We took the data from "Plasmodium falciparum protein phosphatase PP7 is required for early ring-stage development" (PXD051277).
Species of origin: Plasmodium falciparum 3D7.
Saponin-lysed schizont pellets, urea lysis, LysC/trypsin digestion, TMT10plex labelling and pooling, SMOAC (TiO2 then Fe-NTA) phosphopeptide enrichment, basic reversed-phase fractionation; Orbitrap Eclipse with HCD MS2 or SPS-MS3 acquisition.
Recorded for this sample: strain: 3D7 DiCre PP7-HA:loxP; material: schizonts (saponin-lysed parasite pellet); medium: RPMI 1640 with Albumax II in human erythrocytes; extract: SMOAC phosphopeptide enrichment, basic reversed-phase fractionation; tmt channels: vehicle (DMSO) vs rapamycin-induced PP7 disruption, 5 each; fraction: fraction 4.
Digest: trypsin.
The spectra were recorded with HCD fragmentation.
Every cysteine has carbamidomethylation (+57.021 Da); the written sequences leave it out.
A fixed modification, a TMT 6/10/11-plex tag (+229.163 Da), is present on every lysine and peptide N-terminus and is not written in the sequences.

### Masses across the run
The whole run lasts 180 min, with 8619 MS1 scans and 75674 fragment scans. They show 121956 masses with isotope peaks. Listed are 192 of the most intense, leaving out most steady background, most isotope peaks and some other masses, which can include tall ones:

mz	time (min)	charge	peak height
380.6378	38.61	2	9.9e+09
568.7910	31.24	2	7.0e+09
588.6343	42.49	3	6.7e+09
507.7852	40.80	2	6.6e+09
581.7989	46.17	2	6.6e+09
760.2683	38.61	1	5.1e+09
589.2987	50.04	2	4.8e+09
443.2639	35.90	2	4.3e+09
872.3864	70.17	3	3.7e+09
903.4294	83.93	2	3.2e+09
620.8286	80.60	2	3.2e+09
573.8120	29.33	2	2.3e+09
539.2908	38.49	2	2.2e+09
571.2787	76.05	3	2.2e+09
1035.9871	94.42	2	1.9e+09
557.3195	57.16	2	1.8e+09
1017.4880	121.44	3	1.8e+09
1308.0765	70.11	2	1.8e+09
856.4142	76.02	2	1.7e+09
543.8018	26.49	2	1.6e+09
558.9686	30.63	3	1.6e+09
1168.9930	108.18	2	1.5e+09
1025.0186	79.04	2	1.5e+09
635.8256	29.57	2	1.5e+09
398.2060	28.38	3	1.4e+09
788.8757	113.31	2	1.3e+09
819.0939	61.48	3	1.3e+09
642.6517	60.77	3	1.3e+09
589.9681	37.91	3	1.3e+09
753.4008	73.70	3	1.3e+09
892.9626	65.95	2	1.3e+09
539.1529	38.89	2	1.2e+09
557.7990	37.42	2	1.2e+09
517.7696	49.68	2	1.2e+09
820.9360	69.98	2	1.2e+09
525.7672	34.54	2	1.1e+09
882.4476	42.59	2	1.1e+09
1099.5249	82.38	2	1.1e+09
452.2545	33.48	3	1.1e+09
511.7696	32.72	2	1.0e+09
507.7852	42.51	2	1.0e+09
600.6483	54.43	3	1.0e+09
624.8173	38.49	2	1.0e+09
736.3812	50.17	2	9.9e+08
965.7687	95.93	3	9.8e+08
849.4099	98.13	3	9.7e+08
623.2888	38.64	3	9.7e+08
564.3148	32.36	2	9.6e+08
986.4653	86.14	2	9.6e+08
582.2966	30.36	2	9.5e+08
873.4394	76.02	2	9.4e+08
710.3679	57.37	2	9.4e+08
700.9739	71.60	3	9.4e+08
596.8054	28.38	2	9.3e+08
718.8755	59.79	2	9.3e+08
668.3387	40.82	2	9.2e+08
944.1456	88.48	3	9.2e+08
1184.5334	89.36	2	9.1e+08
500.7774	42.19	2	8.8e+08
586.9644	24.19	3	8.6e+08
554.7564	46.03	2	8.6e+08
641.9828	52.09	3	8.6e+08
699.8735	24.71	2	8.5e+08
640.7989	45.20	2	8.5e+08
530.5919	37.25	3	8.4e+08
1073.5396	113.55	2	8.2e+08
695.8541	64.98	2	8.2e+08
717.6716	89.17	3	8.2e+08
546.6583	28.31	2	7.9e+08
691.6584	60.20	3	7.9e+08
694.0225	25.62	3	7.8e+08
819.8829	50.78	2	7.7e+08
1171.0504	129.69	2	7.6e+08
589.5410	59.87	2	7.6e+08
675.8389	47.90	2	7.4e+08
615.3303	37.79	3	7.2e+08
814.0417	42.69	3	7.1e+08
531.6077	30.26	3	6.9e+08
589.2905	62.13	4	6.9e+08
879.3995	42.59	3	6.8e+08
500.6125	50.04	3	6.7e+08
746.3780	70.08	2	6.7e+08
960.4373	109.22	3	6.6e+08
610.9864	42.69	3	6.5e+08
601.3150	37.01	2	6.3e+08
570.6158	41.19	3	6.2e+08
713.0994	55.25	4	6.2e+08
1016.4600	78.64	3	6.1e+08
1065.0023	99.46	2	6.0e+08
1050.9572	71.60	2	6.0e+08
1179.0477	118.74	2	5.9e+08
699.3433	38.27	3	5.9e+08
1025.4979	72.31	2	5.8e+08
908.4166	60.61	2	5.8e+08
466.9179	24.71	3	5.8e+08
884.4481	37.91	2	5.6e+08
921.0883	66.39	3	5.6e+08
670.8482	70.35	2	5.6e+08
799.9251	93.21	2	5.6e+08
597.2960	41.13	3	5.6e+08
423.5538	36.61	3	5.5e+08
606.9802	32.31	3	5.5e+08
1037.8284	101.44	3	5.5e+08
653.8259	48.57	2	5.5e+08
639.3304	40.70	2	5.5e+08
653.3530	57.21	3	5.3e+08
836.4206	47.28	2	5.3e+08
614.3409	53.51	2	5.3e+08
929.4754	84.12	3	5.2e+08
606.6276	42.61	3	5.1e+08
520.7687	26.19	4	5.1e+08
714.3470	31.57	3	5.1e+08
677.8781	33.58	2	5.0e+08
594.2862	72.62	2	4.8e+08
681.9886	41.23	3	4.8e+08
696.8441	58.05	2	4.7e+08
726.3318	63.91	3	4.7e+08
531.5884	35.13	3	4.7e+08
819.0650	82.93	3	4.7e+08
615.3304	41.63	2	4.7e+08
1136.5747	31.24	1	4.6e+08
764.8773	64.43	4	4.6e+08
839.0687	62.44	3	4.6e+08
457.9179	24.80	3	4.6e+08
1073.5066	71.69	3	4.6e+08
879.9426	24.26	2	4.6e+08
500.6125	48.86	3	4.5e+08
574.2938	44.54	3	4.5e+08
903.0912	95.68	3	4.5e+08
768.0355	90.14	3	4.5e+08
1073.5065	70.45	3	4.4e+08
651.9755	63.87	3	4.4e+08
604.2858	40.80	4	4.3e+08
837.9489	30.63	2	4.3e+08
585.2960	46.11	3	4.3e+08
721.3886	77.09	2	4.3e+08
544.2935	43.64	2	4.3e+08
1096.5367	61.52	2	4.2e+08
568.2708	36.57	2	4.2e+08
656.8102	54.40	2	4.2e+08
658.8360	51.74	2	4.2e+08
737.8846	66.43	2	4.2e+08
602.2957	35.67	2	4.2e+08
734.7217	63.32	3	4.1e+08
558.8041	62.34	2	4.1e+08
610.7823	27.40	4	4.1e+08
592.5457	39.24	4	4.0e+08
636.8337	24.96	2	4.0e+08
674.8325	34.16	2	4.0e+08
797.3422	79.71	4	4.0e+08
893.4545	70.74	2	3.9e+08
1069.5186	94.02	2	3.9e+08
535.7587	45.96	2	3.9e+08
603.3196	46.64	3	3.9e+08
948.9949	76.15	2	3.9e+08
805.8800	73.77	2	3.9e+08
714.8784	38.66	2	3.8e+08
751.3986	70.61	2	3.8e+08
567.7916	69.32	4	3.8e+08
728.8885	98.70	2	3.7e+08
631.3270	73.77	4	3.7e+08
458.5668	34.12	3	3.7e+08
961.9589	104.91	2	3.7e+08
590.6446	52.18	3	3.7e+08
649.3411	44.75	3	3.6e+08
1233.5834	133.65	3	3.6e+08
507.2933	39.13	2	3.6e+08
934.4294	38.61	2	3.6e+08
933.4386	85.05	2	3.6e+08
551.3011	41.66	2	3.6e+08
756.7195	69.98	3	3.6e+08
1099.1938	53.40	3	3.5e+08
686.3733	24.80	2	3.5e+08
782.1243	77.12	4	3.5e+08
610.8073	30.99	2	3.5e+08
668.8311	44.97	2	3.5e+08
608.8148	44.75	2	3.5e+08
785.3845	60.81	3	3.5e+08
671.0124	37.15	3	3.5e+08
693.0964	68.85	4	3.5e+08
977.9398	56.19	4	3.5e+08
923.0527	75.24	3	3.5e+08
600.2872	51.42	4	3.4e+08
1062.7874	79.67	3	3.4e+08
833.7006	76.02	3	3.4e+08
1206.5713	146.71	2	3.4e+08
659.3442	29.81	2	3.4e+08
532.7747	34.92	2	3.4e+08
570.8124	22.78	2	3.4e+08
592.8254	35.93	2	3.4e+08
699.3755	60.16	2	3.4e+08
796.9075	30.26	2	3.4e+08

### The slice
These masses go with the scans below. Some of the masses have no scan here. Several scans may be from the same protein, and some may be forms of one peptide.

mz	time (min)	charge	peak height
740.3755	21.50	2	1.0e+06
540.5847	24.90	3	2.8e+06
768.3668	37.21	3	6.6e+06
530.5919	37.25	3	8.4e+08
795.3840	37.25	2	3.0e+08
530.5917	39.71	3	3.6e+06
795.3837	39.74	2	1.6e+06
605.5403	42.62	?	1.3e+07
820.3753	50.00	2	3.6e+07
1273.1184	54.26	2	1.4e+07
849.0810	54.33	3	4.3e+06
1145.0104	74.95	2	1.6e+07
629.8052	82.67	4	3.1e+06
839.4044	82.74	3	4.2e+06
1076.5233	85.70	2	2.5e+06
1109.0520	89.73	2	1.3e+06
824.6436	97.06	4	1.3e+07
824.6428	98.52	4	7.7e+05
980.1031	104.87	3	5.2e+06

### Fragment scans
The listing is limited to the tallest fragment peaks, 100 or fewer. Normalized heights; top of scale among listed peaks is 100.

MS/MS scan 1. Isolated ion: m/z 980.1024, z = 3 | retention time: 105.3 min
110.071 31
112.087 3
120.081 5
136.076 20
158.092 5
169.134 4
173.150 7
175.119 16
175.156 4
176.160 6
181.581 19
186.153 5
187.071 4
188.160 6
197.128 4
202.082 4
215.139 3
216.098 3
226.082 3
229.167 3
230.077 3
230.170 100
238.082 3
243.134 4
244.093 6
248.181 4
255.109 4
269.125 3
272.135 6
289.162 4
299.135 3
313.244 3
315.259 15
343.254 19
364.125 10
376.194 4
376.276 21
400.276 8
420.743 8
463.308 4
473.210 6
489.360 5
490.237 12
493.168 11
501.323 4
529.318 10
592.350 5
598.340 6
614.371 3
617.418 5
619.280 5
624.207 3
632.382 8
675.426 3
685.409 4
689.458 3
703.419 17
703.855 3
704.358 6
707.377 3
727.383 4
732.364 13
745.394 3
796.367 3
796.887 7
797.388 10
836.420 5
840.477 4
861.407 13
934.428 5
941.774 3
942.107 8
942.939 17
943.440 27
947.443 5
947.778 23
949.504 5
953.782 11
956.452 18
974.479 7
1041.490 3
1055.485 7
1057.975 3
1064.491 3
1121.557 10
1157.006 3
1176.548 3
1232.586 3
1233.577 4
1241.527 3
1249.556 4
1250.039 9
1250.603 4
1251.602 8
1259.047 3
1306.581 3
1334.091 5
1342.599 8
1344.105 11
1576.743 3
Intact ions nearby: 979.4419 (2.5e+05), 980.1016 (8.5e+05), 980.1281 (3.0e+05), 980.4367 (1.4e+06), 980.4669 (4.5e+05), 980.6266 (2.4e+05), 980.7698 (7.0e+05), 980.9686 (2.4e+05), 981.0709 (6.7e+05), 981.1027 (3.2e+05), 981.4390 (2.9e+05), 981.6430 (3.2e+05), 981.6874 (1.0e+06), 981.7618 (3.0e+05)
Peptide: IGES(ph)ENDYEGEREFLELENSNR - 99%
Source protein: Zinc finger protein, putative (PF3D7_1008100, Q8IJW2)
Labelled peaks:
| m/z | ion |
|---|---|
| 175.119 | y1 |
| 289.162 | y2 |
| 376.194 | y3 |
| 490.237 | y4 |
| 619.280 | y5 |
| 732.364 | y6 |
| 861.407 | y7 |
| 1121.557 | y9 |
| 1250.603 | y10 |
| 703.855 | y11++ |
| 796.887 | y13++ |
| 942.939 | y15++ |
| 343.254 | b1 |
| 400.276 | b2 |
| 529.318 | b3 |
| 158.092 | y1-NH3 |
| 272.135 | y2-NH3 |
| 473.210 | y4-NH3 |
| 1232.586 | y10-H2O |
| 1233.577 | y10-NH3 |
| 934.428 | y15-NH3++ |
| 598.340 | b4-H3PO4 |
| 727.383 | b5-H3PO4 |
| 956.452 | b7-H3PO4 |
| 315.259 | a1 |
| 501.323 | a3 |
| 947.443 | precursor-H3PO4+++ |
| 112.087 | imm. R-NH3 |
| 120.081 | imm. F |
| 136.076 | imm. Y |
| 230.170 | tag ion |
| 797.388 | y13++ isotope |
| 943.440 | y15++ isotope |

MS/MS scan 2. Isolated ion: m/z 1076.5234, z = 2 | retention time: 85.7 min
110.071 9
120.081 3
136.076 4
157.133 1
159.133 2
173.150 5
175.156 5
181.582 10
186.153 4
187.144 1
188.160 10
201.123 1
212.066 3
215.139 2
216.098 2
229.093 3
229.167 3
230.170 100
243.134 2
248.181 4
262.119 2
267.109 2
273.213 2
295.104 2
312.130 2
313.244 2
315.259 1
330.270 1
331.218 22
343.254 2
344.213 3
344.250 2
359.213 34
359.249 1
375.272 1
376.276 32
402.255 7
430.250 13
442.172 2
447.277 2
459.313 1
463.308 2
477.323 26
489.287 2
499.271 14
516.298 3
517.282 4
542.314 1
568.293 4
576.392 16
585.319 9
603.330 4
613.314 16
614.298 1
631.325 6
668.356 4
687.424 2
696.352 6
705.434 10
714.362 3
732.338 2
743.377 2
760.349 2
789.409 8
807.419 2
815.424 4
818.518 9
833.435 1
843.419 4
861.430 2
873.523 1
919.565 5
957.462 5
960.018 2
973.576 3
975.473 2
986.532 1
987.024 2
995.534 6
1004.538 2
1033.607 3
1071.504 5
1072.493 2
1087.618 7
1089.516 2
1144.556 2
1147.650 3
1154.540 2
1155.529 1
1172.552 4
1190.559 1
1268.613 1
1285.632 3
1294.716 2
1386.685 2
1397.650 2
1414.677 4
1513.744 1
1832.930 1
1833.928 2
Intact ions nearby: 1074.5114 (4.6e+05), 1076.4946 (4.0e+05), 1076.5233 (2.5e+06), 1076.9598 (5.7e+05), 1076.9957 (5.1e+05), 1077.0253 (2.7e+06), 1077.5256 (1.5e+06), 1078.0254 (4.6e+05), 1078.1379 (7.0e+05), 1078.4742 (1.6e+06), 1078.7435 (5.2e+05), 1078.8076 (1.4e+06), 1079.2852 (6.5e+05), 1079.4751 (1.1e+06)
Peptide: EAS(ph)NM(ox)FNNTLEVTK - 99%
Source protein: Zinc finger protein, putative (PF3D7_1008100, Q8IJW2)
Labelled peaks:
| m/z | ion |
|---|---|
| 376.276 | y1 |
| 477.323 | y2 |
| 576.392 | y3 |
| 705.434 | y4 |
| 818.518 | y5 |
| 919.565 | y6 |
| 1033.607 | y7 |
| 1147.650 | y8 |
| 1294.716 | y9 |
| 359.213 | b1 |
| 430.250 | b2 |
| 359.249 | y1-NH3 |
| 459.313 | y2-H2O |
| 687.424 | y4-H2O |
| 499.271 | b3-H3PO4 |
| 613.314 | b4-H3PO4 |
| 760.349 | b5-H3PO4 |
| 331.218 | a1 |
| 402.255 | a2 |
| 120.081 | imm. F |
| 230.170 | tag ion |

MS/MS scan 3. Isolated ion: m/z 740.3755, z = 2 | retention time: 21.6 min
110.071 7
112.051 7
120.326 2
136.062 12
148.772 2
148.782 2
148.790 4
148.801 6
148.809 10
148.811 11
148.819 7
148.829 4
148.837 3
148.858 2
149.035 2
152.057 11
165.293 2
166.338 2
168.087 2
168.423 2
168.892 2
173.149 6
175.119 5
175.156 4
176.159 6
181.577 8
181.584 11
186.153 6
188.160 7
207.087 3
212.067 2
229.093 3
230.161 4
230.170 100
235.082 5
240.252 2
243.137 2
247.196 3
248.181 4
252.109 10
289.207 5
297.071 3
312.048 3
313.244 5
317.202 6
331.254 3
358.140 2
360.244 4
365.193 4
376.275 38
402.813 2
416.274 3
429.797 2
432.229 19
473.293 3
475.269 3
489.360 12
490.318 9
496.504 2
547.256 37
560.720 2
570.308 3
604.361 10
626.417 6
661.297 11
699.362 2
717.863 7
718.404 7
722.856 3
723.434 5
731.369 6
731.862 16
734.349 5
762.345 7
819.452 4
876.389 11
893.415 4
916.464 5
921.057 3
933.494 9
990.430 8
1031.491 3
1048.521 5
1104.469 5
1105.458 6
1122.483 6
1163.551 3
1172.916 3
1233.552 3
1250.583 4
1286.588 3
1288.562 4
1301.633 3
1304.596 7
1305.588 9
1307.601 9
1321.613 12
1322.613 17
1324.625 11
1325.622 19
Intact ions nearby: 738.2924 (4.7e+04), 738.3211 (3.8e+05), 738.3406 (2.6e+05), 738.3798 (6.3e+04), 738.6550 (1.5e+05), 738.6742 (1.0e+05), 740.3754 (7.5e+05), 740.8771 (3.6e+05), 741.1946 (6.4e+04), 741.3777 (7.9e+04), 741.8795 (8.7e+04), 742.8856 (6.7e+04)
Peptide: SDDNTNNNK - 99%
Source protein: Zinc finger protein, putative (PF3D7_1008100, Q8IJW2)
Labelled peaks:
| m/z | ion |
|---|---|
| 376.275 | y1 |
| 490.318 | y2 |
| 604.361 | y3 |
| 718.404 | y4 |
| 819.452 | y5 |
| 933.494 | y6 |
| 1048.521 | y7 |
| 1163.551 | y8 |
| 317.202 | b1 |
| 432.229 | b2 |
| 547.256 | b3 |
| 661.297 | b4 |
| 762.345 | b5 |
| 876.389 | b6 |
| 990.430 | b7 |
| 1104.469 | b8 |
| 473.293 | y2-NH3 |
| 916.464 | y6-NH3 |
| 1031.491 | y7-NH3 |
| 289.207 | a1 |
| 734.349 | a5 |
| 731.369 | precursor-H2O++ |
| 731.862 | precursor-NH3++ |
| 230.170 | tag ion |

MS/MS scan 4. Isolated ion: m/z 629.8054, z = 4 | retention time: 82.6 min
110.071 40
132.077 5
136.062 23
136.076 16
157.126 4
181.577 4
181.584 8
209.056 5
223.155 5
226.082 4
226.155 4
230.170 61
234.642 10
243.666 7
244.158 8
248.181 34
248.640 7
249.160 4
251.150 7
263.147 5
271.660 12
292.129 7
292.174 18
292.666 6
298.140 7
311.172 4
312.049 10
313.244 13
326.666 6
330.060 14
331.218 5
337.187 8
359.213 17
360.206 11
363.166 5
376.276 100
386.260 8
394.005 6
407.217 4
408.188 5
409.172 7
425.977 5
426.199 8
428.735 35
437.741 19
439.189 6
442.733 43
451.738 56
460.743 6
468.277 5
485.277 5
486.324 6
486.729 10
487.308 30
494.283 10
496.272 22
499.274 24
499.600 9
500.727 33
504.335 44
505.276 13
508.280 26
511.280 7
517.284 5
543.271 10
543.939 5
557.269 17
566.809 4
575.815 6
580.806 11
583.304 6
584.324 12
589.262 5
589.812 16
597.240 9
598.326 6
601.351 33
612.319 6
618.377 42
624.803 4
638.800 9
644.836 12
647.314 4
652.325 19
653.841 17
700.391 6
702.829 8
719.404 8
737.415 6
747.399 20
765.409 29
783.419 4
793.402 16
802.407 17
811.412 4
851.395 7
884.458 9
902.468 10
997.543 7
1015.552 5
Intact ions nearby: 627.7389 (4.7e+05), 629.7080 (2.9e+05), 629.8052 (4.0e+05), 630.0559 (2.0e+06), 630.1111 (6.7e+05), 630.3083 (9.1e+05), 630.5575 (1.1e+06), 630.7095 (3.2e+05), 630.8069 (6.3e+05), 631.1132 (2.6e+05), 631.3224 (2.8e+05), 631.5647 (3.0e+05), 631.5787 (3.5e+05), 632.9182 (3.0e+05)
Peptide: EHSS(ph)IHLYQLS(ph)DVNQK - 90%; EHS(ph)SIHLYQLS(ph)DVNQK - 5%
Source protein: Zinc finger protein, putative (PF3D7_1008100, Q8IJW2)
Labelled peaks (top candidate):
| m/z | ion |
|---|---|
| 376.276 | y1 |
| 504.335 | y2 |
| 618.377 | y3 |
| 359.213 | b1 |
| 496.272 | b2 |
| 248.640 | b2++ |
| 583.304 | b3 |
| 500.727 | b6++ |
| 557.269 | b7++ |
| 638.800 | b8++ |
| 426.199 | b8+++ |
| 702.829 | b9++ |
| 486.324 | y2-H2O |
| 487.308 | y2-NH3 |
| 244.158 | y2-NH3++ |
| 601.351 | y3-NH3 |
| 652.325 | b4-H3PO4 |
| 326.666 | b4-H3PO4++ |
| 765.409 | b5-H3PO4 |
| 902.468 | b6-H3PO4 |
| 451.738 | b6-H3PO4++ |
| 1015.552 | b7-H3PO4 |
| 508.280 | b7-H3PO4++ |
| 589.812 | b8-H3PO4++ |
| 653.841 | b9-H3PO4++ |
| 851.395 | b12-H3PO4++ |
| 331.218 | a1 |
| 468.277 | a2 |
| 223.155 | IH-CO internal |
| 251.150 | IH internal |
| 292.129 | YQ internal |
| 110.071 | imm. H |
| 136.076 | imm. Y |
| 230.170 | tag ion |

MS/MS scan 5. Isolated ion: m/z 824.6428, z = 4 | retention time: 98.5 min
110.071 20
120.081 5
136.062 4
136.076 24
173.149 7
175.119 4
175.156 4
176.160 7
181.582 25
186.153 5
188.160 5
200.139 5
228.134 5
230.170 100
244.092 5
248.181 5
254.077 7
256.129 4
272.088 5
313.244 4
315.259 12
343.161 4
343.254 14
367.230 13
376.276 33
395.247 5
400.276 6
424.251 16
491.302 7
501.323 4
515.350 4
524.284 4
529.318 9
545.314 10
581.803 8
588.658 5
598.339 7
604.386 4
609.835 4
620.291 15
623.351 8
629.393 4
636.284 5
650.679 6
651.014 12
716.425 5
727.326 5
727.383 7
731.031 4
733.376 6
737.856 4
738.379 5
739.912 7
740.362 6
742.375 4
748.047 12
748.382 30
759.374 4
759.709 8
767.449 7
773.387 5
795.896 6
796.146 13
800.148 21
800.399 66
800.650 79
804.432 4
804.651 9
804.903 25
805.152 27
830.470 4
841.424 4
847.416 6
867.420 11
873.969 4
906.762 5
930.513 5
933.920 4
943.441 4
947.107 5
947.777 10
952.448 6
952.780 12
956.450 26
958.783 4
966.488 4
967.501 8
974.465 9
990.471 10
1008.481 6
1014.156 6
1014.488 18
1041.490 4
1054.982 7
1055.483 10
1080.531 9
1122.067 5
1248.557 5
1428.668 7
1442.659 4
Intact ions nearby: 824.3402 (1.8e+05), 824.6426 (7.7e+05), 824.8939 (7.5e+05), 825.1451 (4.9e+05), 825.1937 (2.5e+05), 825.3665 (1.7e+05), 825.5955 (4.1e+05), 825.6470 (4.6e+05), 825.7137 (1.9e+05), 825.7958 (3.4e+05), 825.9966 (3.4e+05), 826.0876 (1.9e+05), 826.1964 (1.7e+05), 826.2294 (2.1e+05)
Against scan 1, the neutral mass is about 357.26 Da heavier. The peaks in common include scan 1's b1, b2 and b3.
Peptide: IGES(ph)ENDYEGEREFLELENSNRK - 99%
Source protein: Zinc finger protein, putative (PF3D7_1008100, Q8IJW2)
Labelled peaks:
| m/z | ion |
|---|---|
| 376.276 | y1 |
| 367.230 | y4++ |
| 424.251 | y5++ |
| 545.314 | y7++ |
| 609.835 | y8++ |
| 739.912 | y10++ |
| 804.432 | y11++ |
| 588.658 | y12+++ |
| 650.679 | y14+++ |
| 748.047 | y16+++ |
| 867.420 | y19+++ |
| 343.254 | b1 |
| 400.276 | b2 |
| 529.318 | b3 |
| 515.350 | y2-NH3 |
| 629.393 | y3-NH3 |
| 716.425 | y4-NH3 |
| 830.470 | y5-NH3 |
| 873.969 | y12-NH3++ |
| 598.339 | b4-H3PO4 |
| 727.383 | b5-H3PO4 |
| 841.424 | b6-H3PO4 |
| 956.450 | b7-H3PO4 |
| 1248.557 | b9-H3PO4 |
| 933.920 | b14-H3PO4++ |
| 990.471 | b15-H3PO4++ |
| 1054.982 | b16-H3PO4++ |
| 315.259 | a1 |
| 501.323 | a3 |
| 800.148 | precursor-H3PO4++++ |
| 120.081 | imm. F |
| 136.076 | imm. Y |
| 230.170 | tag ion |
| 651.014 | y14+++ isotope |
| 748.382 | y16+++ isotope |
| 800.399 | precursor-H3PO4++++ isotope |
| 800.650 | precursor-H3PO4++++ 2nd isotope |
| 1055.483 | b16-H3PO4++ isotope |

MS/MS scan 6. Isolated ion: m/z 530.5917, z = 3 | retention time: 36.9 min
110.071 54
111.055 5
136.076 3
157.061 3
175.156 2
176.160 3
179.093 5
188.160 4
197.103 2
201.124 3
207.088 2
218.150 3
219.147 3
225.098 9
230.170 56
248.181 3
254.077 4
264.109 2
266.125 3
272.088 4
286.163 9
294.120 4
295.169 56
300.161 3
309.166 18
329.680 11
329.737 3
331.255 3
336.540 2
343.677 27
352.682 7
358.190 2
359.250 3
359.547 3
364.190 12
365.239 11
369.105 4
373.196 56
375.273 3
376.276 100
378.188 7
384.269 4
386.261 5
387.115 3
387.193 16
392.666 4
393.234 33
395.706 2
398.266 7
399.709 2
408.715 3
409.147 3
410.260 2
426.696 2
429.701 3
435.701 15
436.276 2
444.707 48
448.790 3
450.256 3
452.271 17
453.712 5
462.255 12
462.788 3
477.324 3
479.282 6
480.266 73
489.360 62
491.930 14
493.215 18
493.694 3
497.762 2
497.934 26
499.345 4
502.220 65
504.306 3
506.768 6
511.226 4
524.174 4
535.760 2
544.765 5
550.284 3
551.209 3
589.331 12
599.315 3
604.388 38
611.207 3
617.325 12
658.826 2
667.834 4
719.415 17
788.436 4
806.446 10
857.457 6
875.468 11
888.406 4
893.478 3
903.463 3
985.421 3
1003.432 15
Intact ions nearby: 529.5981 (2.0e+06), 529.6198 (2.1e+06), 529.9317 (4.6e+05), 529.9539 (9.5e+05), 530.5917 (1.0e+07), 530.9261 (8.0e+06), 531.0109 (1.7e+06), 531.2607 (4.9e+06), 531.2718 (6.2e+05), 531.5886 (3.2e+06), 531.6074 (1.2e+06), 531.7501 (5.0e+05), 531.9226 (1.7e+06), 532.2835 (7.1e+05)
Peptide: YSHS(ph)SDDIK - 98%
Source protein: Myosin E, putative (PF3D7_0613900, C6KSY1)
Labelled peaks:
| m/z | ion |
|---|---|
| 376.276 | y1 |
| 489.360 | y2 |
| 604.388 | y3 |
| 719.415 | y4 |
| 806.446 | y5 |
| 393.234 | b1 |
| 480.266 | b2 |
| 617.325 | b3 |
| 309.166 | b3++ |
| 392.666 | b4++ |
| 493.694 | b6++ |
| 551.209 | b7++ |
| 359.250 | y1-NH3 |
| 788.436 | y5-H2O |
| 875.468 | y6-H3PO4 |
| 506.768 | y7-H3PO4++ |
| 550.284 | y8-H3PO4++ |
| 462.255 | b2-H2O |
| 599.315 | b3-H2O |
| 300.161 | b3-H2O++ |
| 343.677 | b4-H3PO4++ |
| 387.193 | b5-H3PO4++ |
| 888.406 | b6-H3PO4 |
| 444.707 | b6-H3PO4++ |
| 1003.432 | b7-H3PO4 |
| 502.220 | b7-H3PO4++ |
| 365.239 | a1 |
| 452.271 | a2 |
| 589.331 | a3 |
| 497.934 | precursor-H3PO4+++ |
| 197.103 | SH-CO internal |
| 207.088 | SH-H2O internal |
| 225.098 | SH internal |
| 110.071 | imm. H |
| 136.076 | imm. Y |
| 230.170 | tag ion |

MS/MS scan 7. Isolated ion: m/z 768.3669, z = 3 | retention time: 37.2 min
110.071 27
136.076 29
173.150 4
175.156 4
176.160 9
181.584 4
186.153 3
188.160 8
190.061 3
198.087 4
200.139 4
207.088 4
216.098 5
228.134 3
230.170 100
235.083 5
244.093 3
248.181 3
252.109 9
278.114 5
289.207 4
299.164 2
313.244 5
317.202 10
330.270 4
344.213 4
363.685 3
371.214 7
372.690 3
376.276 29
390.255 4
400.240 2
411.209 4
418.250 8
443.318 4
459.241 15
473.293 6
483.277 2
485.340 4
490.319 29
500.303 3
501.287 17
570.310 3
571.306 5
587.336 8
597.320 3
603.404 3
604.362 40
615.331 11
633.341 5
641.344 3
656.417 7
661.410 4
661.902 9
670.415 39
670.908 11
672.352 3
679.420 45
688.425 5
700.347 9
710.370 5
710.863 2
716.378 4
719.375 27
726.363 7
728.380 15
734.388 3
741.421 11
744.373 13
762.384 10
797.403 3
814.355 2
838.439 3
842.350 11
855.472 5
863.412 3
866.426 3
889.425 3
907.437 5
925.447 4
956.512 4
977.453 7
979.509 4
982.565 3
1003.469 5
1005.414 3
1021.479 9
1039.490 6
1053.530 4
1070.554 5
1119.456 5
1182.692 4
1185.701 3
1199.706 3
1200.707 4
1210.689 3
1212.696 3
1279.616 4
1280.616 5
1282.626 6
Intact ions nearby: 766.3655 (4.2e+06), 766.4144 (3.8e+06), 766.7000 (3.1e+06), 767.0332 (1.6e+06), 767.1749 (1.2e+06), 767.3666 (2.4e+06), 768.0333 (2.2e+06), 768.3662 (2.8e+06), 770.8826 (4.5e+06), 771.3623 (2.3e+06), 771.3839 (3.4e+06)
Peptide: STT(ph)NEYNINTNHNNK at M+1 - 95%
Source protein: Zinc finger protein, putative (PF3D7_1008100, Q8IJW2)
Labelled peaks:
| m/z | ion |
|---|---|
| 376.276 | y1 |
| 490.319 | y2 |
| 604.362 | y3 |
| 741.421 | y4 |
| 371.214 | y4++ |
| 855.472 | y5 |
| 956.512 | y6 |
| 1070.554 | y7 |
| 317.202 | b1 |
| 418.250 | b2 |
| 842.350 | b5 |
| 1005.414 | b6 |
| 1119.456 | b7 |
| 473.293 | y2-NH3 |
| 587.336 | y3-NH3 |
| 838.439 | y5-NH3 |
| 1053.530 | y7-NH3 |
| 400.240 | b2-H2O |
| 501.287 | b3-H3PO4 |
| 615.331 | b4-H3PO4 |
| 744.373 | b5-H3PO4 |
| 907.437 | b6-H3PO4 |
| 1021.479 | b7-H3PO4 |
| 289.207 | a1 |
| 390.255 | a2 |
| 814.355 | a5 |
| 110.071 | imm. H |
| 136.076 | imm. Y |
| 230.170 | tag ion |

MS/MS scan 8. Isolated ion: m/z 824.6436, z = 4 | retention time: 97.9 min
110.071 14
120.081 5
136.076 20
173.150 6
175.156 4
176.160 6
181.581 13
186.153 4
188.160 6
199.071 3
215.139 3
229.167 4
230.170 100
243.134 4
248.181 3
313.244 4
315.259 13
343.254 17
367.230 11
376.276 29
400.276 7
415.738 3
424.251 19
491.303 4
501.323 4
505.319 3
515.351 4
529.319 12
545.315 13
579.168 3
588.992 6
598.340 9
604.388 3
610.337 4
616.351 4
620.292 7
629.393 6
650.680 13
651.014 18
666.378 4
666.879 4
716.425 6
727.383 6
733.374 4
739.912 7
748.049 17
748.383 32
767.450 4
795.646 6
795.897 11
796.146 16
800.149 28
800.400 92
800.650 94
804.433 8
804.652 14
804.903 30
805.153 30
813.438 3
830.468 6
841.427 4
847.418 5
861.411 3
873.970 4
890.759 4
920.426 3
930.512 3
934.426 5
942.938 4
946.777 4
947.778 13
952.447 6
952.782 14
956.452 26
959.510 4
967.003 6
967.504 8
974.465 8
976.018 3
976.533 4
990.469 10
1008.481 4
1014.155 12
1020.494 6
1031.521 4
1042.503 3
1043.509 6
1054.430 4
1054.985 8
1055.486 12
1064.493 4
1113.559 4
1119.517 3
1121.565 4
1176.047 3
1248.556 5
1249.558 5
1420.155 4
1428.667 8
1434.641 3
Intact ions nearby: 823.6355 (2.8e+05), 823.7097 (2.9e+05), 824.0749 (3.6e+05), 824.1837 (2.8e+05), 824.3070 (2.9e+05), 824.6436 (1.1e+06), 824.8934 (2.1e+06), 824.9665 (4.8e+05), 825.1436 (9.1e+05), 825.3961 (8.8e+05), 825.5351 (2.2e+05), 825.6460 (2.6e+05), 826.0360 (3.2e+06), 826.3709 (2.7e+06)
The same precursor as scan 5. Recurring here: scan 5's y1, y4++, y5++, y7++, y10++, y11++, y14+++ and y16+++.
Peptide: IGES(ph)ENDYEGEREFLELENSNRK - 99%
Source protein: Zinc finger protein, putative (PF3D7_1008100, Q8IJW2)
Labelled peaks:
| m/z | ion |
|---|---|
| 376.276 | y1 |
| 367.230 | y4++ |
| 424.251 | y5++ |
| 976.533 | y6 |
| 545.315 | y7++ |
| 666.378 | y9++ |
| 739.912 | y10++ |
| 804.433 | y11++ |
| 650.680 | y14+++ |
| 1121.565 | y16++ |
| 748.049 | y16+++ |
| 343.254 | b1 |
| 400.276 | b2 |
| 529.319 | b3 |
| 1054.430 | b7 |
| 515.351 | y2-NH3 |
| 629.393 | y3-NH3 |
| 716.425 | y4-NH3 |
| 830.468 | y5-NH3 |
| 415.738 | y5-NH3++ |
| 959.510 | y6-NH3 |
| 873.970 | y12-NH3++ |
| 967.003 | y14-NH3++ |
| 1031.521 | y15-NH3++ |
| 598.340 | b4-H3PO4 |
| 727.383 | b5-H3PO4 |
| 841.427 | b6-H3PO4 |
| 956.452 | b7-H3PO4 |
| 1119.517 | b8-H3PO4 |
| 1248.556 | b9-H3PO4 |
| 990.469 | b15-H3PO4++ |
| 1054.985 | b16-H3PO4++ |
| 1176.047 | b18-H3PO4++ |
| 315.259 | a1 |
| 501.323 | a3 |
| 800.149 | precursor-H3PO4++++ |
| 120.081 | imm. F |
| 136.076 | imm. Y |
| 230.170 | tag ion |
| 651.014 | y14+++ isotope |
| 666.879 | y9++ isotope |
| 748.383 | y16+++ isotope |
| 800.400 | precursor-H3PO4++++ isotope |
| 800.650 | precursor-H3PO4++++ 2nd isotope |
| 967.504 | y14-NH3++ isotope |
| 1055.486 | b16-H3PO4++ isotope |
| 1249.558 | b9-H3PO4 isotope |

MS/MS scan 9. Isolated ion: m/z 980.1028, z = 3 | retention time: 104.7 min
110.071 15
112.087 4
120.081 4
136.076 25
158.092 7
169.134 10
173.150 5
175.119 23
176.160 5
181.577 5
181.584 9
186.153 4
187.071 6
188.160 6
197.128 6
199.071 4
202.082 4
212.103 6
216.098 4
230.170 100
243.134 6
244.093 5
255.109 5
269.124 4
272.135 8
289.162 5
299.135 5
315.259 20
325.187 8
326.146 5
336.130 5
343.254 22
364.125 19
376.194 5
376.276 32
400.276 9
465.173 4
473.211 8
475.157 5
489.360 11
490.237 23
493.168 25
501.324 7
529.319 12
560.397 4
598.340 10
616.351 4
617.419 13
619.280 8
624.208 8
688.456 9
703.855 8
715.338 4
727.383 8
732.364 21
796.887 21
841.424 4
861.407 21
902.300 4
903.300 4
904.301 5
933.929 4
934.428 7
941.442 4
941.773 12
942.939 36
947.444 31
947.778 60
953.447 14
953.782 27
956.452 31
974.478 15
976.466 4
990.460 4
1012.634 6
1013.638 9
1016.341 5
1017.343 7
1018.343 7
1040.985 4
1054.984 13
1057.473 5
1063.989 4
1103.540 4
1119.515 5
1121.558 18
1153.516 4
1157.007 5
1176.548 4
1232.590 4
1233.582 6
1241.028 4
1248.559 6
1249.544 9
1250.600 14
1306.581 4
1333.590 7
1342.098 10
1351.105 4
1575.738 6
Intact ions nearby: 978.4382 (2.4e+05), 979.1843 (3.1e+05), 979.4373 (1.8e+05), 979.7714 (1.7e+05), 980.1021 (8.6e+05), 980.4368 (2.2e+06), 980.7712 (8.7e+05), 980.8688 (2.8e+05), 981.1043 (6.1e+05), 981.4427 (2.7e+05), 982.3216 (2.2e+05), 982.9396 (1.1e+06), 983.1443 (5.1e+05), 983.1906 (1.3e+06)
The same precursor as scan 1. Recurring here: scan 1's y5, y6, y7, y9, y10, y11++, y13++ and y15++.
Peptide: IGES(ph)ENDYEGEREFLELENSNR - 99%
Source protein: Zinc finger protein, putative (PF3D7_1008100, Q8IJW2)
Labelled peaks:
| m/z | ion |
|---|---|
| 175.119 | y1 |
| 289.162 | y2 |
| 376.194 | y3 |
| 490.237 | y4 |
| 619.280 | y5 |
| 732.364 | y6 |
| 861.407 | y7 |
| 1121.558 | y9 |
| 1250.600 | y10 |
| 703.855 | y11++ |
| 796.887 | y13++ |
| 942.939 | y15++ |
| 1057.473 | y17++ |
| 343.254 | b1 |
| 400.276 | b2 |
| 529.319 | b3 |
| 158.092 | y1-NH3 |
| 272.135 | y2-NH3 |
| 473.211 | y4-NH3 |
| 715.338 | y6-NH3 |
| 1103.540 | y9-H2O |
| 1232.590 | y10-H2O |
| 1233.582 | y10-NH3 |
| 1575.738 | y13-NH3 |
| 934.428 | y15-NH3++ |
| 1249.544 | y21-H3PO4++ |
| 598.340 | b4-H3PO4 |
| 727.383 | b5-H3PO4 |
| 841.424 | b6-H3PO4 |
| 956.452 | b7-H3PO4 |
| 1119.515 | b8-H3PO4 |
| 1248.559 | b9-H3PO4 |
| 933.929 | b14-H3PO4++ |
| 990.460 | b15-H3PO4++ |
| 1054.984 | b16-H3PO4++ |
| 315.259 | a1 |
| 501.324 | a3 |
| 947.444 | precursor-H3PO4+++ |
| 187.071 | GE internal |
| 202.082 | NS internal |
| 216.098 | EN-CO internal |
| 243.134 | LE internal |
| 244.093 | EN internal |
| 112.087 | imm. R-NH3 |
| 120.081 | imm. F |
| 136.076 | imm. Y |
| 230.170 | tag ion |
| 947.778 | precursor-H3PO4+++ isotope |

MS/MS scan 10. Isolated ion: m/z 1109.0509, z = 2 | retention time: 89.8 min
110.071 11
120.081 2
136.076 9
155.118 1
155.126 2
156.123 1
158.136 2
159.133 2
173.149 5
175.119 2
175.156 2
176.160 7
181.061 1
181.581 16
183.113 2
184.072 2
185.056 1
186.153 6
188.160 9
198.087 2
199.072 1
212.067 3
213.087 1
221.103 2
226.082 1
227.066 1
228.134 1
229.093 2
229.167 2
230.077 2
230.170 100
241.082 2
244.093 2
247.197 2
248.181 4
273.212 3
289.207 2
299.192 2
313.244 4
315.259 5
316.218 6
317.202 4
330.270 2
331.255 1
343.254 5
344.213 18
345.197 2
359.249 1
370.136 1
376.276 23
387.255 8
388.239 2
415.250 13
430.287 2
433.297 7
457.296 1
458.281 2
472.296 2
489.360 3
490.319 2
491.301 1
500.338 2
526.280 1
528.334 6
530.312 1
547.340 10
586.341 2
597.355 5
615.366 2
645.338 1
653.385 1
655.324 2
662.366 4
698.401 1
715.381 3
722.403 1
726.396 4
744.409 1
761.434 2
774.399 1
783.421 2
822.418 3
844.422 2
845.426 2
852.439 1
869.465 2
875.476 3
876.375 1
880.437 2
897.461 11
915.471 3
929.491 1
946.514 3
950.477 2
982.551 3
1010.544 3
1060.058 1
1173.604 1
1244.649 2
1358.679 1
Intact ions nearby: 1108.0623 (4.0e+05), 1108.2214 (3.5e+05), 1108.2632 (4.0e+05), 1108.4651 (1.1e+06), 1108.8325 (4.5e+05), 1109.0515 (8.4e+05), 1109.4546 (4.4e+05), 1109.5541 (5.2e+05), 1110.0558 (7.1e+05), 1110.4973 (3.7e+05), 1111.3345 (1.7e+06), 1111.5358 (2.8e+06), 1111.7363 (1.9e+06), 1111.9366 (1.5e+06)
Peptide: NALS(ph)EGNIYANVDNGK - 98%
Source protein: Zinc finger protein, putative (PF3D7_1008100, Q8IJW2)
Labelled peaks:
| m/z | ion |
|---|---|
| 376.276 | y1 |
| 433.297 | y2 |
| 547.340 | y3 |
| 662.366 | y4 |
| 761.434 | y5 |
| 875.476 | y6 |
| 946.514 | y7 |
| 344.213 | b1 |
| 415.250 | b2 |
| 528.334 | b3 |
| 359.249 | y1-NH3 |
| 530.312 | y3-NH3 |
| 645.338 | y4-NH3 |
| 744.409 | y5-NH3 |
| 929.491 | y7-NH3 |
| 597.355 | b4-H3PO4 |
| 726.396 | b5-H3PO4 |
| 783.421 | b6-H3PO4 |
| 897.461 | b7-H3PO4 |
| 1010.544 | b8-H3PO4 |
| 1173.604 | b9-H3PO4 |
| 1244.649 | b10-H3PO4 |
| 1358.679 | b11-H3PO4 |
| 316.218 | a1 |
| 387.255 | a2 |
| 500.338 | a3 |
| 1060.058 | precursor-H3PO4++ |
| 136.076 | imm. Y |
| 230.170 | tag ion |

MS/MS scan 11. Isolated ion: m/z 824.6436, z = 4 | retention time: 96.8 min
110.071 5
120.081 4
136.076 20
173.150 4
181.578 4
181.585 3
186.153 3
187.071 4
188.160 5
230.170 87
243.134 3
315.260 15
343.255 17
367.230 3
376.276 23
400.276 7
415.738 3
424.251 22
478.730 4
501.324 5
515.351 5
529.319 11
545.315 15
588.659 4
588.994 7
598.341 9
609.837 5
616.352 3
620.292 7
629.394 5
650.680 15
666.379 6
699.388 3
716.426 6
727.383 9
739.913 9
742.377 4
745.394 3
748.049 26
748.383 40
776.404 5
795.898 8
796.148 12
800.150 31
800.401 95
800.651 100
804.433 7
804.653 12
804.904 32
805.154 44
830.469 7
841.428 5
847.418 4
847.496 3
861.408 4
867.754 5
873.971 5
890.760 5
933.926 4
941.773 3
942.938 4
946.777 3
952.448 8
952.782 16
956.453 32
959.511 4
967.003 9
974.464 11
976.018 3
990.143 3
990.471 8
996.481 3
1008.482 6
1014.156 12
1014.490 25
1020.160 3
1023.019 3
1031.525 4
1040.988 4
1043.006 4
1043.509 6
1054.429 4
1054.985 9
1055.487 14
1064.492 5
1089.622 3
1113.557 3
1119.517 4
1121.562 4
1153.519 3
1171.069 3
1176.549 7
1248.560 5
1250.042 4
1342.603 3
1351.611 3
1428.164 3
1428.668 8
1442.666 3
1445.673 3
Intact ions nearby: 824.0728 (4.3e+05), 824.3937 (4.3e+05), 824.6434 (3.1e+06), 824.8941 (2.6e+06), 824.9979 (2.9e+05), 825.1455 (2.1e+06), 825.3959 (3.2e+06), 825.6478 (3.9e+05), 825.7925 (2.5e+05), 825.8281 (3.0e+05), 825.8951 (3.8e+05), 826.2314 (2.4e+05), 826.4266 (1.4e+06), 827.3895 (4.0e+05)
Same precursor as scan 8. Shared peaks include that scan's y5++, y7++, y9++, y10++, y11++, y14+++, y16++ and y16+++.
Peptide: IGES(ph)ENDYEGEREFLELENSNRK - 99%
Source protein: Zinc finger protein, putative (PF3D7_1008100, Q8IJW2)
Labelled peaks:
| m/z | ion |
|---|---|
| 376.276 | y1 |
| 367.230 | y4++ |
| 847.496 | y5 |
| 424.251 | y5++ |
| 1089.622 | y7 |
| 545.315 | y7++ |
| 609.837 | y8++ |
| 666.379 | y9++ |
| 739.913 | y10++ |
| 804.433 | y11++ |
| 588.659 | y12+++ |
| 650.680 | y14+++ |
| 1121.562 | y16++ |
| 748.049 | y16+++ |
| 343.255 | b1 |
| 400.276 | b2 |
| 529.319 | b3 |
| 1054.429 | b7 |
| 515.351 | y2-NH3 |
| 629.394 | y3-NH3 |
| 716.426 | y4-NH3 |
| 830.469 | y5-NH3 |
| 415.738 | y5-NH3++ |
| 959.511 | y6-NH3 |
| 873.971 | y12-NH3++ |
| 967.003 | y14-NH3++ |
| 1031.525 | y15-NH3++ |
| 1428.164 | y22-H3PO4++ |
| 598.341 | b4-H3PO4 |
| 727.383 | b5-H3PO4 |
| 841.428 | b6-H3PO4 |
| 956.453 | b7-H3PO4 |
| 1119.517 | b8-H3PO4 |
| 1248.560 | b9-H3PO4 |
| 933.926 | b14-H3PO4++ |
| 990.471 | b15-H3PO4++ |
| 1054.985 | b16-H3PO4++ |
| 315.260 | a1 |
| 501.324 | a3 |
| 800.150 | precursor-H3PO4++++ |
| 120.081 | imm. F |
| 136.076 | imm. Y |
| 230.170 | tag ion |
| 588.994 | y12+++ isotope |
| 748.383 | y16+++ isotope |
| 800.401 | precursor-H3PO4++++ isotope |
| 800.651 | precursor-H3PO4++++ 2nd isotope |
| 1055.487 | b16-H3PO4++ isotope |
| 1428.668 | y22-H3PO4++ isotope |

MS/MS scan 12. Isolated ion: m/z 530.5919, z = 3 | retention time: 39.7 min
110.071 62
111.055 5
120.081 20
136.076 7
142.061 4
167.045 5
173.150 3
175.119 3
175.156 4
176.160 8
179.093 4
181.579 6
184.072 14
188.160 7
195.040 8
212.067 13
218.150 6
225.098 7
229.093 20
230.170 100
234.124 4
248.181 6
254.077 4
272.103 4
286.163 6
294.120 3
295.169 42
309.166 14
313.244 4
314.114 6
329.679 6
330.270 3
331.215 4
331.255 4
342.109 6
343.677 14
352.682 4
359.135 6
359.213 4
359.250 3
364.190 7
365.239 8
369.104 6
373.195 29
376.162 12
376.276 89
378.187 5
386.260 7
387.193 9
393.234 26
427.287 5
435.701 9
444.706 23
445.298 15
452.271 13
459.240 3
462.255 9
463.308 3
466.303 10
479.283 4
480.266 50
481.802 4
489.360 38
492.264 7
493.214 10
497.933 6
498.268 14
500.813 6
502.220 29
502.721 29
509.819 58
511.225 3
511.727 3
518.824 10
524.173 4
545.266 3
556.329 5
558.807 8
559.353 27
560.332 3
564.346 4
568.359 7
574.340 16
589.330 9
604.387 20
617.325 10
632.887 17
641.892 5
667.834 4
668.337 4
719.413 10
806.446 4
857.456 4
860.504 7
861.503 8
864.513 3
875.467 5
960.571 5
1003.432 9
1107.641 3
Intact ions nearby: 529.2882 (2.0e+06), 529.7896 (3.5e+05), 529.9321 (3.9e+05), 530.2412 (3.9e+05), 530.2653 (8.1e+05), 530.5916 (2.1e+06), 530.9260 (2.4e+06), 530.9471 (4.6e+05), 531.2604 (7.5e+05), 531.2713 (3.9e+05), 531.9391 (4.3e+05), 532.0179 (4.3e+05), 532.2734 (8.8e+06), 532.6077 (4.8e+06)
The same precursor as scan 6, but 3 min later. The peaks in common include that scan's b2, b3, b3++, y1, y2, y3, y4 and y5.
Peptide: YSHS(ph)SDDIK - 95%
Source protein: Myosin E, putative (PF3D7_0613900, C6KSY1)
Labelled peaks:
| m/z | ion |
|---|---|
| 376.276 | y1 |
| 489.360 | y2 |
| 604.387 | y3 |
| 719.413 | y4 |
| 806.446 | y5 |
| 393.234 | b1 |
| 480.266 | b2 |
| 617.325 | b3 |
| 309.166 | b3++ |
| 359.250 | y1-NH3 |
| 875.467 | y6-H3PO4 |
| 462.255 | b2-H2O |
| 343.677 | b4-H3PO4++ |
| 387.193 | b5-H3PO4++ |
| 444.706 | b6-H3PO4++ |
| 1003.432 | b7-H3PO4 |
| 502.220 | b7-H3PO4++ |
| 365.239 | a1 |
| 452.271 | a2 |
| 589.330 | a3 |
| 497.933 | precursor-H3PO4+++ |
| 110.071 | imm. H |
| 136.076 | imm. Y |
| 230.170 | tag ion |
| 502.721 | b7-H3PO4++ isotope |

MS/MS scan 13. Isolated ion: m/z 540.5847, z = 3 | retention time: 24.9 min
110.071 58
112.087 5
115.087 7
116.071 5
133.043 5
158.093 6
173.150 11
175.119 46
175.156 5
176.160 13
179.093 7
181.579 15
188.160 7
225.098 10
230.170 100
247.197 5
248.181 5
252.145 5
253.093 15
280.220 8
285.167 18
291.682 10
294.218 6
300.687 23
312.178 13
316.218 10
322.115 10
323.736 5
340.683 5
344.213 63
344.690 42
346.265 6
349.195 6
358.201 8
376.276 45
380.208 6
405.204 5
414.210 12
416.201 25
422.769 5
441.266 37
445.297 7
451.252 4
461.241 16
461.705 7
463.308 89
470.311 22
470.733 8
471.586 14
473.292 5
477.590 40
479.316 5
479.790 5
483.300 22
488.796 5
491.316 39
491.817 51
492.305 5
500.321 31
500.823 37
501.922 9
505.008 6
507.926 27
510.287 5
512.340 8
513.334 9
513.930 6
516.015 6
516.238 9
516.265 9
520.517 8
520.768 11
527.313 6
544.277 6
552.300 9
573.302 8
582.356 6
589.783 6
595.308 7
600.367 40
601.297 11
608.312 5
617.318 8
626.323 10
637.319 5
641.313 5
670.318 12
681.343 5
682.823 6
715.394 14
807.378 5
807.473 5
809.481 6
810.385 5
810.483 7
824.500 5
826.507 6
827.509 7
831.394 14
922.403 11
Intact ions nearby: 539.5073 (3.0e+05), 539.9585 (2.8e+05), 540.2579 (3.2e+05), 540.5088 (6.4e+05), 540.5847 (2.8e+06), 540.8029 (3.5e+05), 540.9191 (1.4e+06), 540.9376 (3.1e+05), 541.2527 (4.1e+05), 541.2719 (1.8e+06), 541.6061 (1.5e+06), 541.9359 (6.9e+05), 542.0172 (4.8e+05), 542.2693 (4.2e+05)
Peptide: NPCS(ph)HDHSK - 99%
Source protein: Peptidyl-prolyl cis-trans isomerase, putative (PF3D7_1111800, Q8IIP5)
Labelled peaks:
| m/z | ion |
|---|---|
| 376.276 | y1 |
| 463.308 | y2 |
| 600.367 | y3 |
| 300.687 | y3++ |
| 715.394 | y4 |
| 358.201 | y4++ |
| 344.213 | b1 |
| 441.266 | b2 |
| 601.297 | b3 |
| 445.297 | y2-H2O |
| 582.356 | y3-H2O |
| 291.682 | y3-H2O++ |
| 349.195 | y4-H2O++ |
| 461.241 | y6-H3PO4++ |
| 589.783 | y8-H3PO4++ |
| 670.318 | b4-H3PO4 |
| 807.378 | b5-H3PO4 |
| 922.403 | b6-H3PO4 |
| 461.705 | b6-H3PO4++ |
| 316.218 | a1 |
| 573.302 | a3 |
| 507.926 | precursor-H3PO4+++ |
| 110.071 | imm. H |
| 133.043 | imm. C(cam) |
| 230.170 | tag ion |

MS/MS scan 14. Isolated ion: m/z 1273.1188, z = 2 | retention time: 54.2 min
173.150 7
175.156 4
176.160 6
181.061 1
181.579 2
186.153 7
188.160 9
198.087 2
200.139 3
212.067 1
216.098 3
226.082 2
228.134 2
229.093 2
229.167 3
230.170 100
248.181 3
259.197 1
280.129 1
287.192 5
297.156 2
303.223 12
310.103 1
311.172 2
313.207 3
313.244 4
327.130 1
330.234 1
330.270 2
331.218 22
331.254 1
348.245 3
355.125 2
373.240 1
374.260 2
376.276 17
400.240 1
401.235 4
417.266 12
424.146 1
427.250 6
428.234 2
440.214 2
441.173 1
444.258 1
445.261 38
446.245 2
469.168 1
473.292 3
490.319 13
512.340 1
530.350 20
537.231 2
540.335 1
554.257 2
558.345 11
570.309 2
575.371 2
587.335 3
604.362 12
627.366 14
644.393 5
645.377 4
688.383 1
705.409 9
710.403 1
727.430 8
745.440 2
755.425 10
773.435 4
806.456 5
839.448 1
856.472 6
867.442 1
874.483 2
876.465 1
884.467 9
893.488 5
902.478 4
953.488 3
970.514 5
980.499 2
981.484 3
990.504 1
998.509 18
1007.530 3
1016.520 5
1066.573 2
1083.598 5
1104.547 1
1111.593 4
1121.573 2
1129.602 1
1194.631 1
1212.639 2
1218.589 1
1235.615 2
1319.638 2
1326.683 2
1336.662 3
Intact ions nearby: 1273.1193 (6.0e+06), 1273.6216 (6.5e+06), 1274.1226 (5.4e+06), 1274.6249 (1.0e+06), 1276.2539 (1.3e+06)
Peptide: TNISQENIT(ph)NNNSTTNNK - 95%
Source protein: Zinc finger protein, putative (PF3D7_1008100, Q8IJW2)
Labelled peaks:
| m/z | ion |
|---|---|
| 376.276 | y1 |
| 490.319 | y2 |
| 604.362 | y3 |
| 705.409 | y4 |
| 806.456 | y5 |
| 893.488 | y6 |
| 1007.530 | y7 |
| 1121.573 | y8 |
| 1235.615 | y9 |
| 331.218 | b1 |
| 445.261 | b2 |
| 558.345 | b3 |
| 645.377 | b4 |
| 773.435 | b5 |
| 902.478 | b6 |
| 1016.520 | b7 |
| 1129.602 | b8 |
| 473.292 | y2-NH3 |
| 587.335 | y3-NH3 |
| 688.383 | y4-NH3 |
| 876.465 | y6-NH3 |
| 990.504 | y7-NH3 |
| 1104.547 | y8-NH3 |
| 1218.589 | y9-NH3 |
| 427.250 | b2-H2O |
| 428.234 | b2-NH3 |
| 540.335 | b3-H2O |
| 627.366 | b4-H2O |
| 755.425 | b5-H2O |
| 884.467 | b6-H2O |
| 998.509 | b7-H2O |
| 1111.593 | b8-H2O |
| 1212.639 | b9-H3PO4 |
| 1326.683 | b10-H3PO4 |
| 303.223 | a1 |
| 417.266 | a2 |
| 530.350 | a3 |
| 745.440 | a5 |
| 874.483 | a6 |
| 198.087 | SQ-H2O internal |
| 200.139 | NI-CO internal |
| 216.098 | SQ internal |
| 228.134 | NI internal |
| 229.093 | NN internal |
| 230.170 | tag ion |

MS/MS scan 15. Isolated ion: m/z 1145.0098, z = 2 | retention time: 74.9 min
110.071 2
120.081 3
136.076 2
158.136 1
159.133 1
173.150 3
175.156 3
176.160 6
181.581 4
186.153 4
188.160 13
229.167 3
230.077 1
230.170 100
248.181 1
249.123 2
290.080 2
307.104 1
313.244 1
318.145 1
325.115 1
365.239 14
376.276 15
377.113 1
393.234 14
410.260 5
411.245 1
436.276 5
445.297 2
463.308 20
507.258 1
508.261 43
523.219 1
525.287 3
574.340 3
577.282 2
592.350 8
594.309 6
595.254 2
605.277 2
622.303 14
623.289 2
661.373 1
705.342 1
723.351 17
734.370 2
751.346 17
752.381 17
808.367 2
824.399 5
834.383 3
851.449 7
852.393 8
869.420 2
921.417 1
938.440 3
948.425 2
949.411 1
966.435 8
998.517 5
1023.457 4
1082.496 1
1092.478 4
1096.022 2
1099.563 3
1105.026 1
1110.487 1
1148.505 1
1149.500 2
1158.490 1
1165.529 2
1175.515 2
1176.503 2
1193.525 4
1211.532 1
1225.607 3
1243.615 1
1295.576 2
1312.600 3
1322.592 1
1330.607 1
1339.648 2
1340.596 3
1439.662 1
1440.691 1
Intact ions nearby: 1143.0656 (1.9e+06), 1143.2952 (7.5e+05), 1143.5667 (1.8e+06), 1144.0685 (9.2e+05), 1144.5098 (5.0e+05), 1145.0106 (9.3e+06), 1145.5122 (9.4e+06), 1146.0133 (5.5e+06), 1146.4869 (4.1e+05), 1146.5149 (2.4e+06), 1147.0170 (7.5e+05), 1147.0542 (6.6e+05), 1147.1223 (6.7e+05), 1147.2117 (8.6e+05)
Peptide: YDNETNGS(ph)TFVCESK - 90%; YDNETNGST(ph)FVCESK - 5%
Source protein: Myosin E, putative (PF3D7_0613900, C6KSY1)
Labelled peaks (top candidate):
| m/z | ion |
|---|---|
| 376.276 | y1 |
| 463.308 | y2 |
| 592.350 | y3 |
| 752.381 | y4 |
| 851.449 | y5 |
| 998.517 | y6 |
| 1099.563 | y7 |
| 393.234 | b1 |
| 508.261 | b2 |
| 622.303 | b3 |
| 751.346 | b4 |
| 852.393 | b5 |
| 966.435 | b6 |
| 1023.457 | b7 |
| 445.297 | y2-H2O |
| 574.340 | y3-H2O |
| 734.370 | y4-H2O |
| 1225.607 | y9-H3PO4 |
| 1339.648 | y10-H3PO4 |
| 1440.691 | y11-H3PO4 |
| 605.277 | b3-NH3 |
| 834.383 | b5-H2O |
| 948.425 | b6-H2O |
| 949.411 | b6-NH3 |
| 1092.478 | b8-H3PO4 |
| 1193.525 | b9-H3PO4 |
| 1340.596 | b10-H3PO4 |
| 1439.662 | b11-H3PO4 |
| 365.239 | a1 |
| 594.309 | a3 |
| 723.351 | a4 |
| 824.399 | a5 |
| 938.440 | a6 |
| 1096.022 | precursor-H3PO4++ |
| 230.077 | DN internal |
| 249.123 | TF internal |
| 290.080 | CE internal |
| 377.113 | CES internal |
| 120.081 | imm. F |
| 136.076 | imm. Y |
| 230.170 | tag ion |

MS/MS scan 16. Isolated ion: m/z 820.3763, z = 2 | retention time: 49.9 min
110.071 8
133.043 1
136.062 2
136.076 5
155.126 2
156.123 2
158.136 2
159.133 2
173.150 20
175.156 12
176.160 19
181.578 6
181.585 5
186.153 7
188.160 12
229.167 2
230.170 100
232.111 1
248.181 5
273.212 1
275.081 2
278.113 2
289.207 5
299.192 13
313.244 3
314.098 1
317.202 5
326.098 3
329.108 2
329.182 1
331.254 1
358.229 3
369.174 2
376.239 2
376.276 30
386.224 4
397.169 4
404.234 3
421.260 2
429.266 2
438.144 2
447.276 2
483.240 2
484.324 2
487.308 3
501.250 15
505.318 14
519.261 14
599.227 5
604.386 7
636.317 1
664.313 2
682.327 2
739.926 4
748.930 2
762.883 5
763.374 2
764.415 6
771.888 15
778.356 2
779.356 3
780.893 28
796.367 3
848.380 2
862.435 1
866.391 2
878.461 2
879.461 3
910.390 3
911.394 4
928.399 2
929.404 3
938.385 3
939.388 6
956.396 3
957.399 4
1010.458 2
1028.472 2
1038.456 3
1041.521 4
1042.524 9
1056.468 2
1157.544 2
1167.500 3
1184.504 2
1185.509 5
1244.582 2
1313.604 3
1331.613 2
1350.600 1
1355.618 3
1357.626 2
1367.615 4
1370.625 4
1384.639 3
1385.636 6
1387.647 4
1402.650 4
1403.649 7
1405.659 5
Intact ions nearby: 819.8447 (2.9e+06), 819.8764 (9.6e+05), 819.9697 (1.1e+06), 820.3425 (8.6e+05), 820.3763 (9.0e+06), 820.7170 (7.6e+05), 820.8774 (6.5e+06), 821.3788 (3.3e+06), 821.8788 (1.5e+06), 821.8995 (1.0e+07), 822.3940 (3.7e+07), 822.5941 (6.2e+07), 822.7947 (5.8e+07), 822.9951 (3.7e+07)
Peptide: S(ph)SDYNCVEK - 80%; SS(ph)DYNCVEK - 15%
Source protein: Zinc finger protein, putative (PF3D7_1008100, Q8IJW2)
Labelled peaks (top candidate):
| m/z | ion |
|---|---|
| 376.276 | y1 |
| 505.318 | y2 |
| 604.386 | y3 |
| 764.415 | y4 |
| 878.461 | y5 |
| 1041.521 | y6 |
| 397.169 | b1 |
| 599.227 | b3 |
| 487.308 | y2-H2O |
| 386.224 | b2-H3PO4 |
| 501.250 | b3-H3PO4 |
| 664.313 | b4-H3PO4 |
| 778.356 | b5-H3PO4 |
| 938.385 | b6-H3PO4 |
| 369.174 | a1 |
| 133.043 | imm. C(cam) |
| 136.076 | imm. Y |
| 230.170 | tag ion |

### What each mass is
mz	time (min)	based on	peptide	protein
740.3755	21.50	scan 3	SDDNTNNNK	Zinc finger protein, putative (Q8IJW2)
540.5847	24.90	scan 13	NPCS(ph)HDHSK	Peptidyl-prolyl cis-trans isomerase, putative (Q8IIP5)
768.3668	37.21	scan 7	STT(ph)NEYNINTNHNNK at M+1	Zinc finger protein, putative (Q8IJW2)
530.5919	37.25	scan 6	YSHS(ph)SDDIK	Myosin E, putative (C6KSY1)
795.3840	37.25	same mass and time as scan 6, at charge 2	YSHS(ph)SDDIK	Myosin E, putative (C6KSY1)
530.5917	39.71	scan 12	YSHS(ph)SDDIK	Myosin E, putative (C6KSY1)
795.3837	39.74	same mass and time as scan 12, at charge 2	YSHS(ph)SDDIK	Myosin E, putative (C6KSY1)
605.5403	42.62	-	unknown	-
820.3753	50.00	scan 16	S(ph)SDYNCVEK (site uncertain)	Zinc finger protein, putative (Q8IJW2)
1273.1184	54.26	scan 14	TNISQENIT(ph)NNNSTTNNK	Zinc finger protein, putative (Q8IJW2)
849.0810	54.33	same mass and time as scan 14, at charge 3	TNISQENIT(ph)NNNSTTNNK	Zinc finger protein, putative (Q8IJW2)
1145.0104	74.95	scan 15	YDNETNGS(ph)TFVCESK (site uncertain)	Myosin E, putative (C6KSY1)
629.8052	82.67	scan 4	EHSS(ph)IHLYQLS(ph)DVNQK (site uncertain)	Zinc finger protein, putative (Q8IJW2)
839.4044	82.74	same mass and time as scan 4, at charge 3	EHSS(ph)IHLYQLS(ph)DVNQK (site uncertain)	Zinc finger protein, putative (Q8IJW2)
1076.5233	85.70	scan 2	EAS(ph)NM(ox)FNNTLEVTK	Zinc finger protein, putative (Q8IJW2)
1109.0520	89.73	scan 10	NALS(ph)EGNIYANVDNGK	Zinc finger protein, putative (Q8IJW2)
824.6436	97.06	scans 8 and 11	IGES(ph)ENDYEGEREFLELENSNRK	Zinc finger protein, putative (Q8IJW2)
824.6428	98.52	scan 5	IGES(ph)ENDYEGEREFLELENSNRK	Zinc finger protein, putative (Q8IJW2)
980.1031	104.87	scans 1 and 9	IGES(ph)ENDYEGEREFLELENSNR	Zinc finger protein, putative (Q8IJW2)

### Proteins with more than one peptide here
- Scans 1, 2, 3, 4, 5, 7, 8, 9, 10, 11, 14 and 16: 9 peptides of Zinc finger protein, putative (PF3D7_1008100, Q8IJW2). These scans cover residues 1738-1746, 1906-1920, 2324-2332, 2593-2606, 2679-2694, 2698-2720, 3045-3062 and 3673-3688 of its 3853 residues.
- Scans 6, 12 and 15: 2 peptides of Myosin E, putative (PF3D7_0613900, C6KSY1). These scans cover residues 50-64 and 150-158 of its 2153 residues.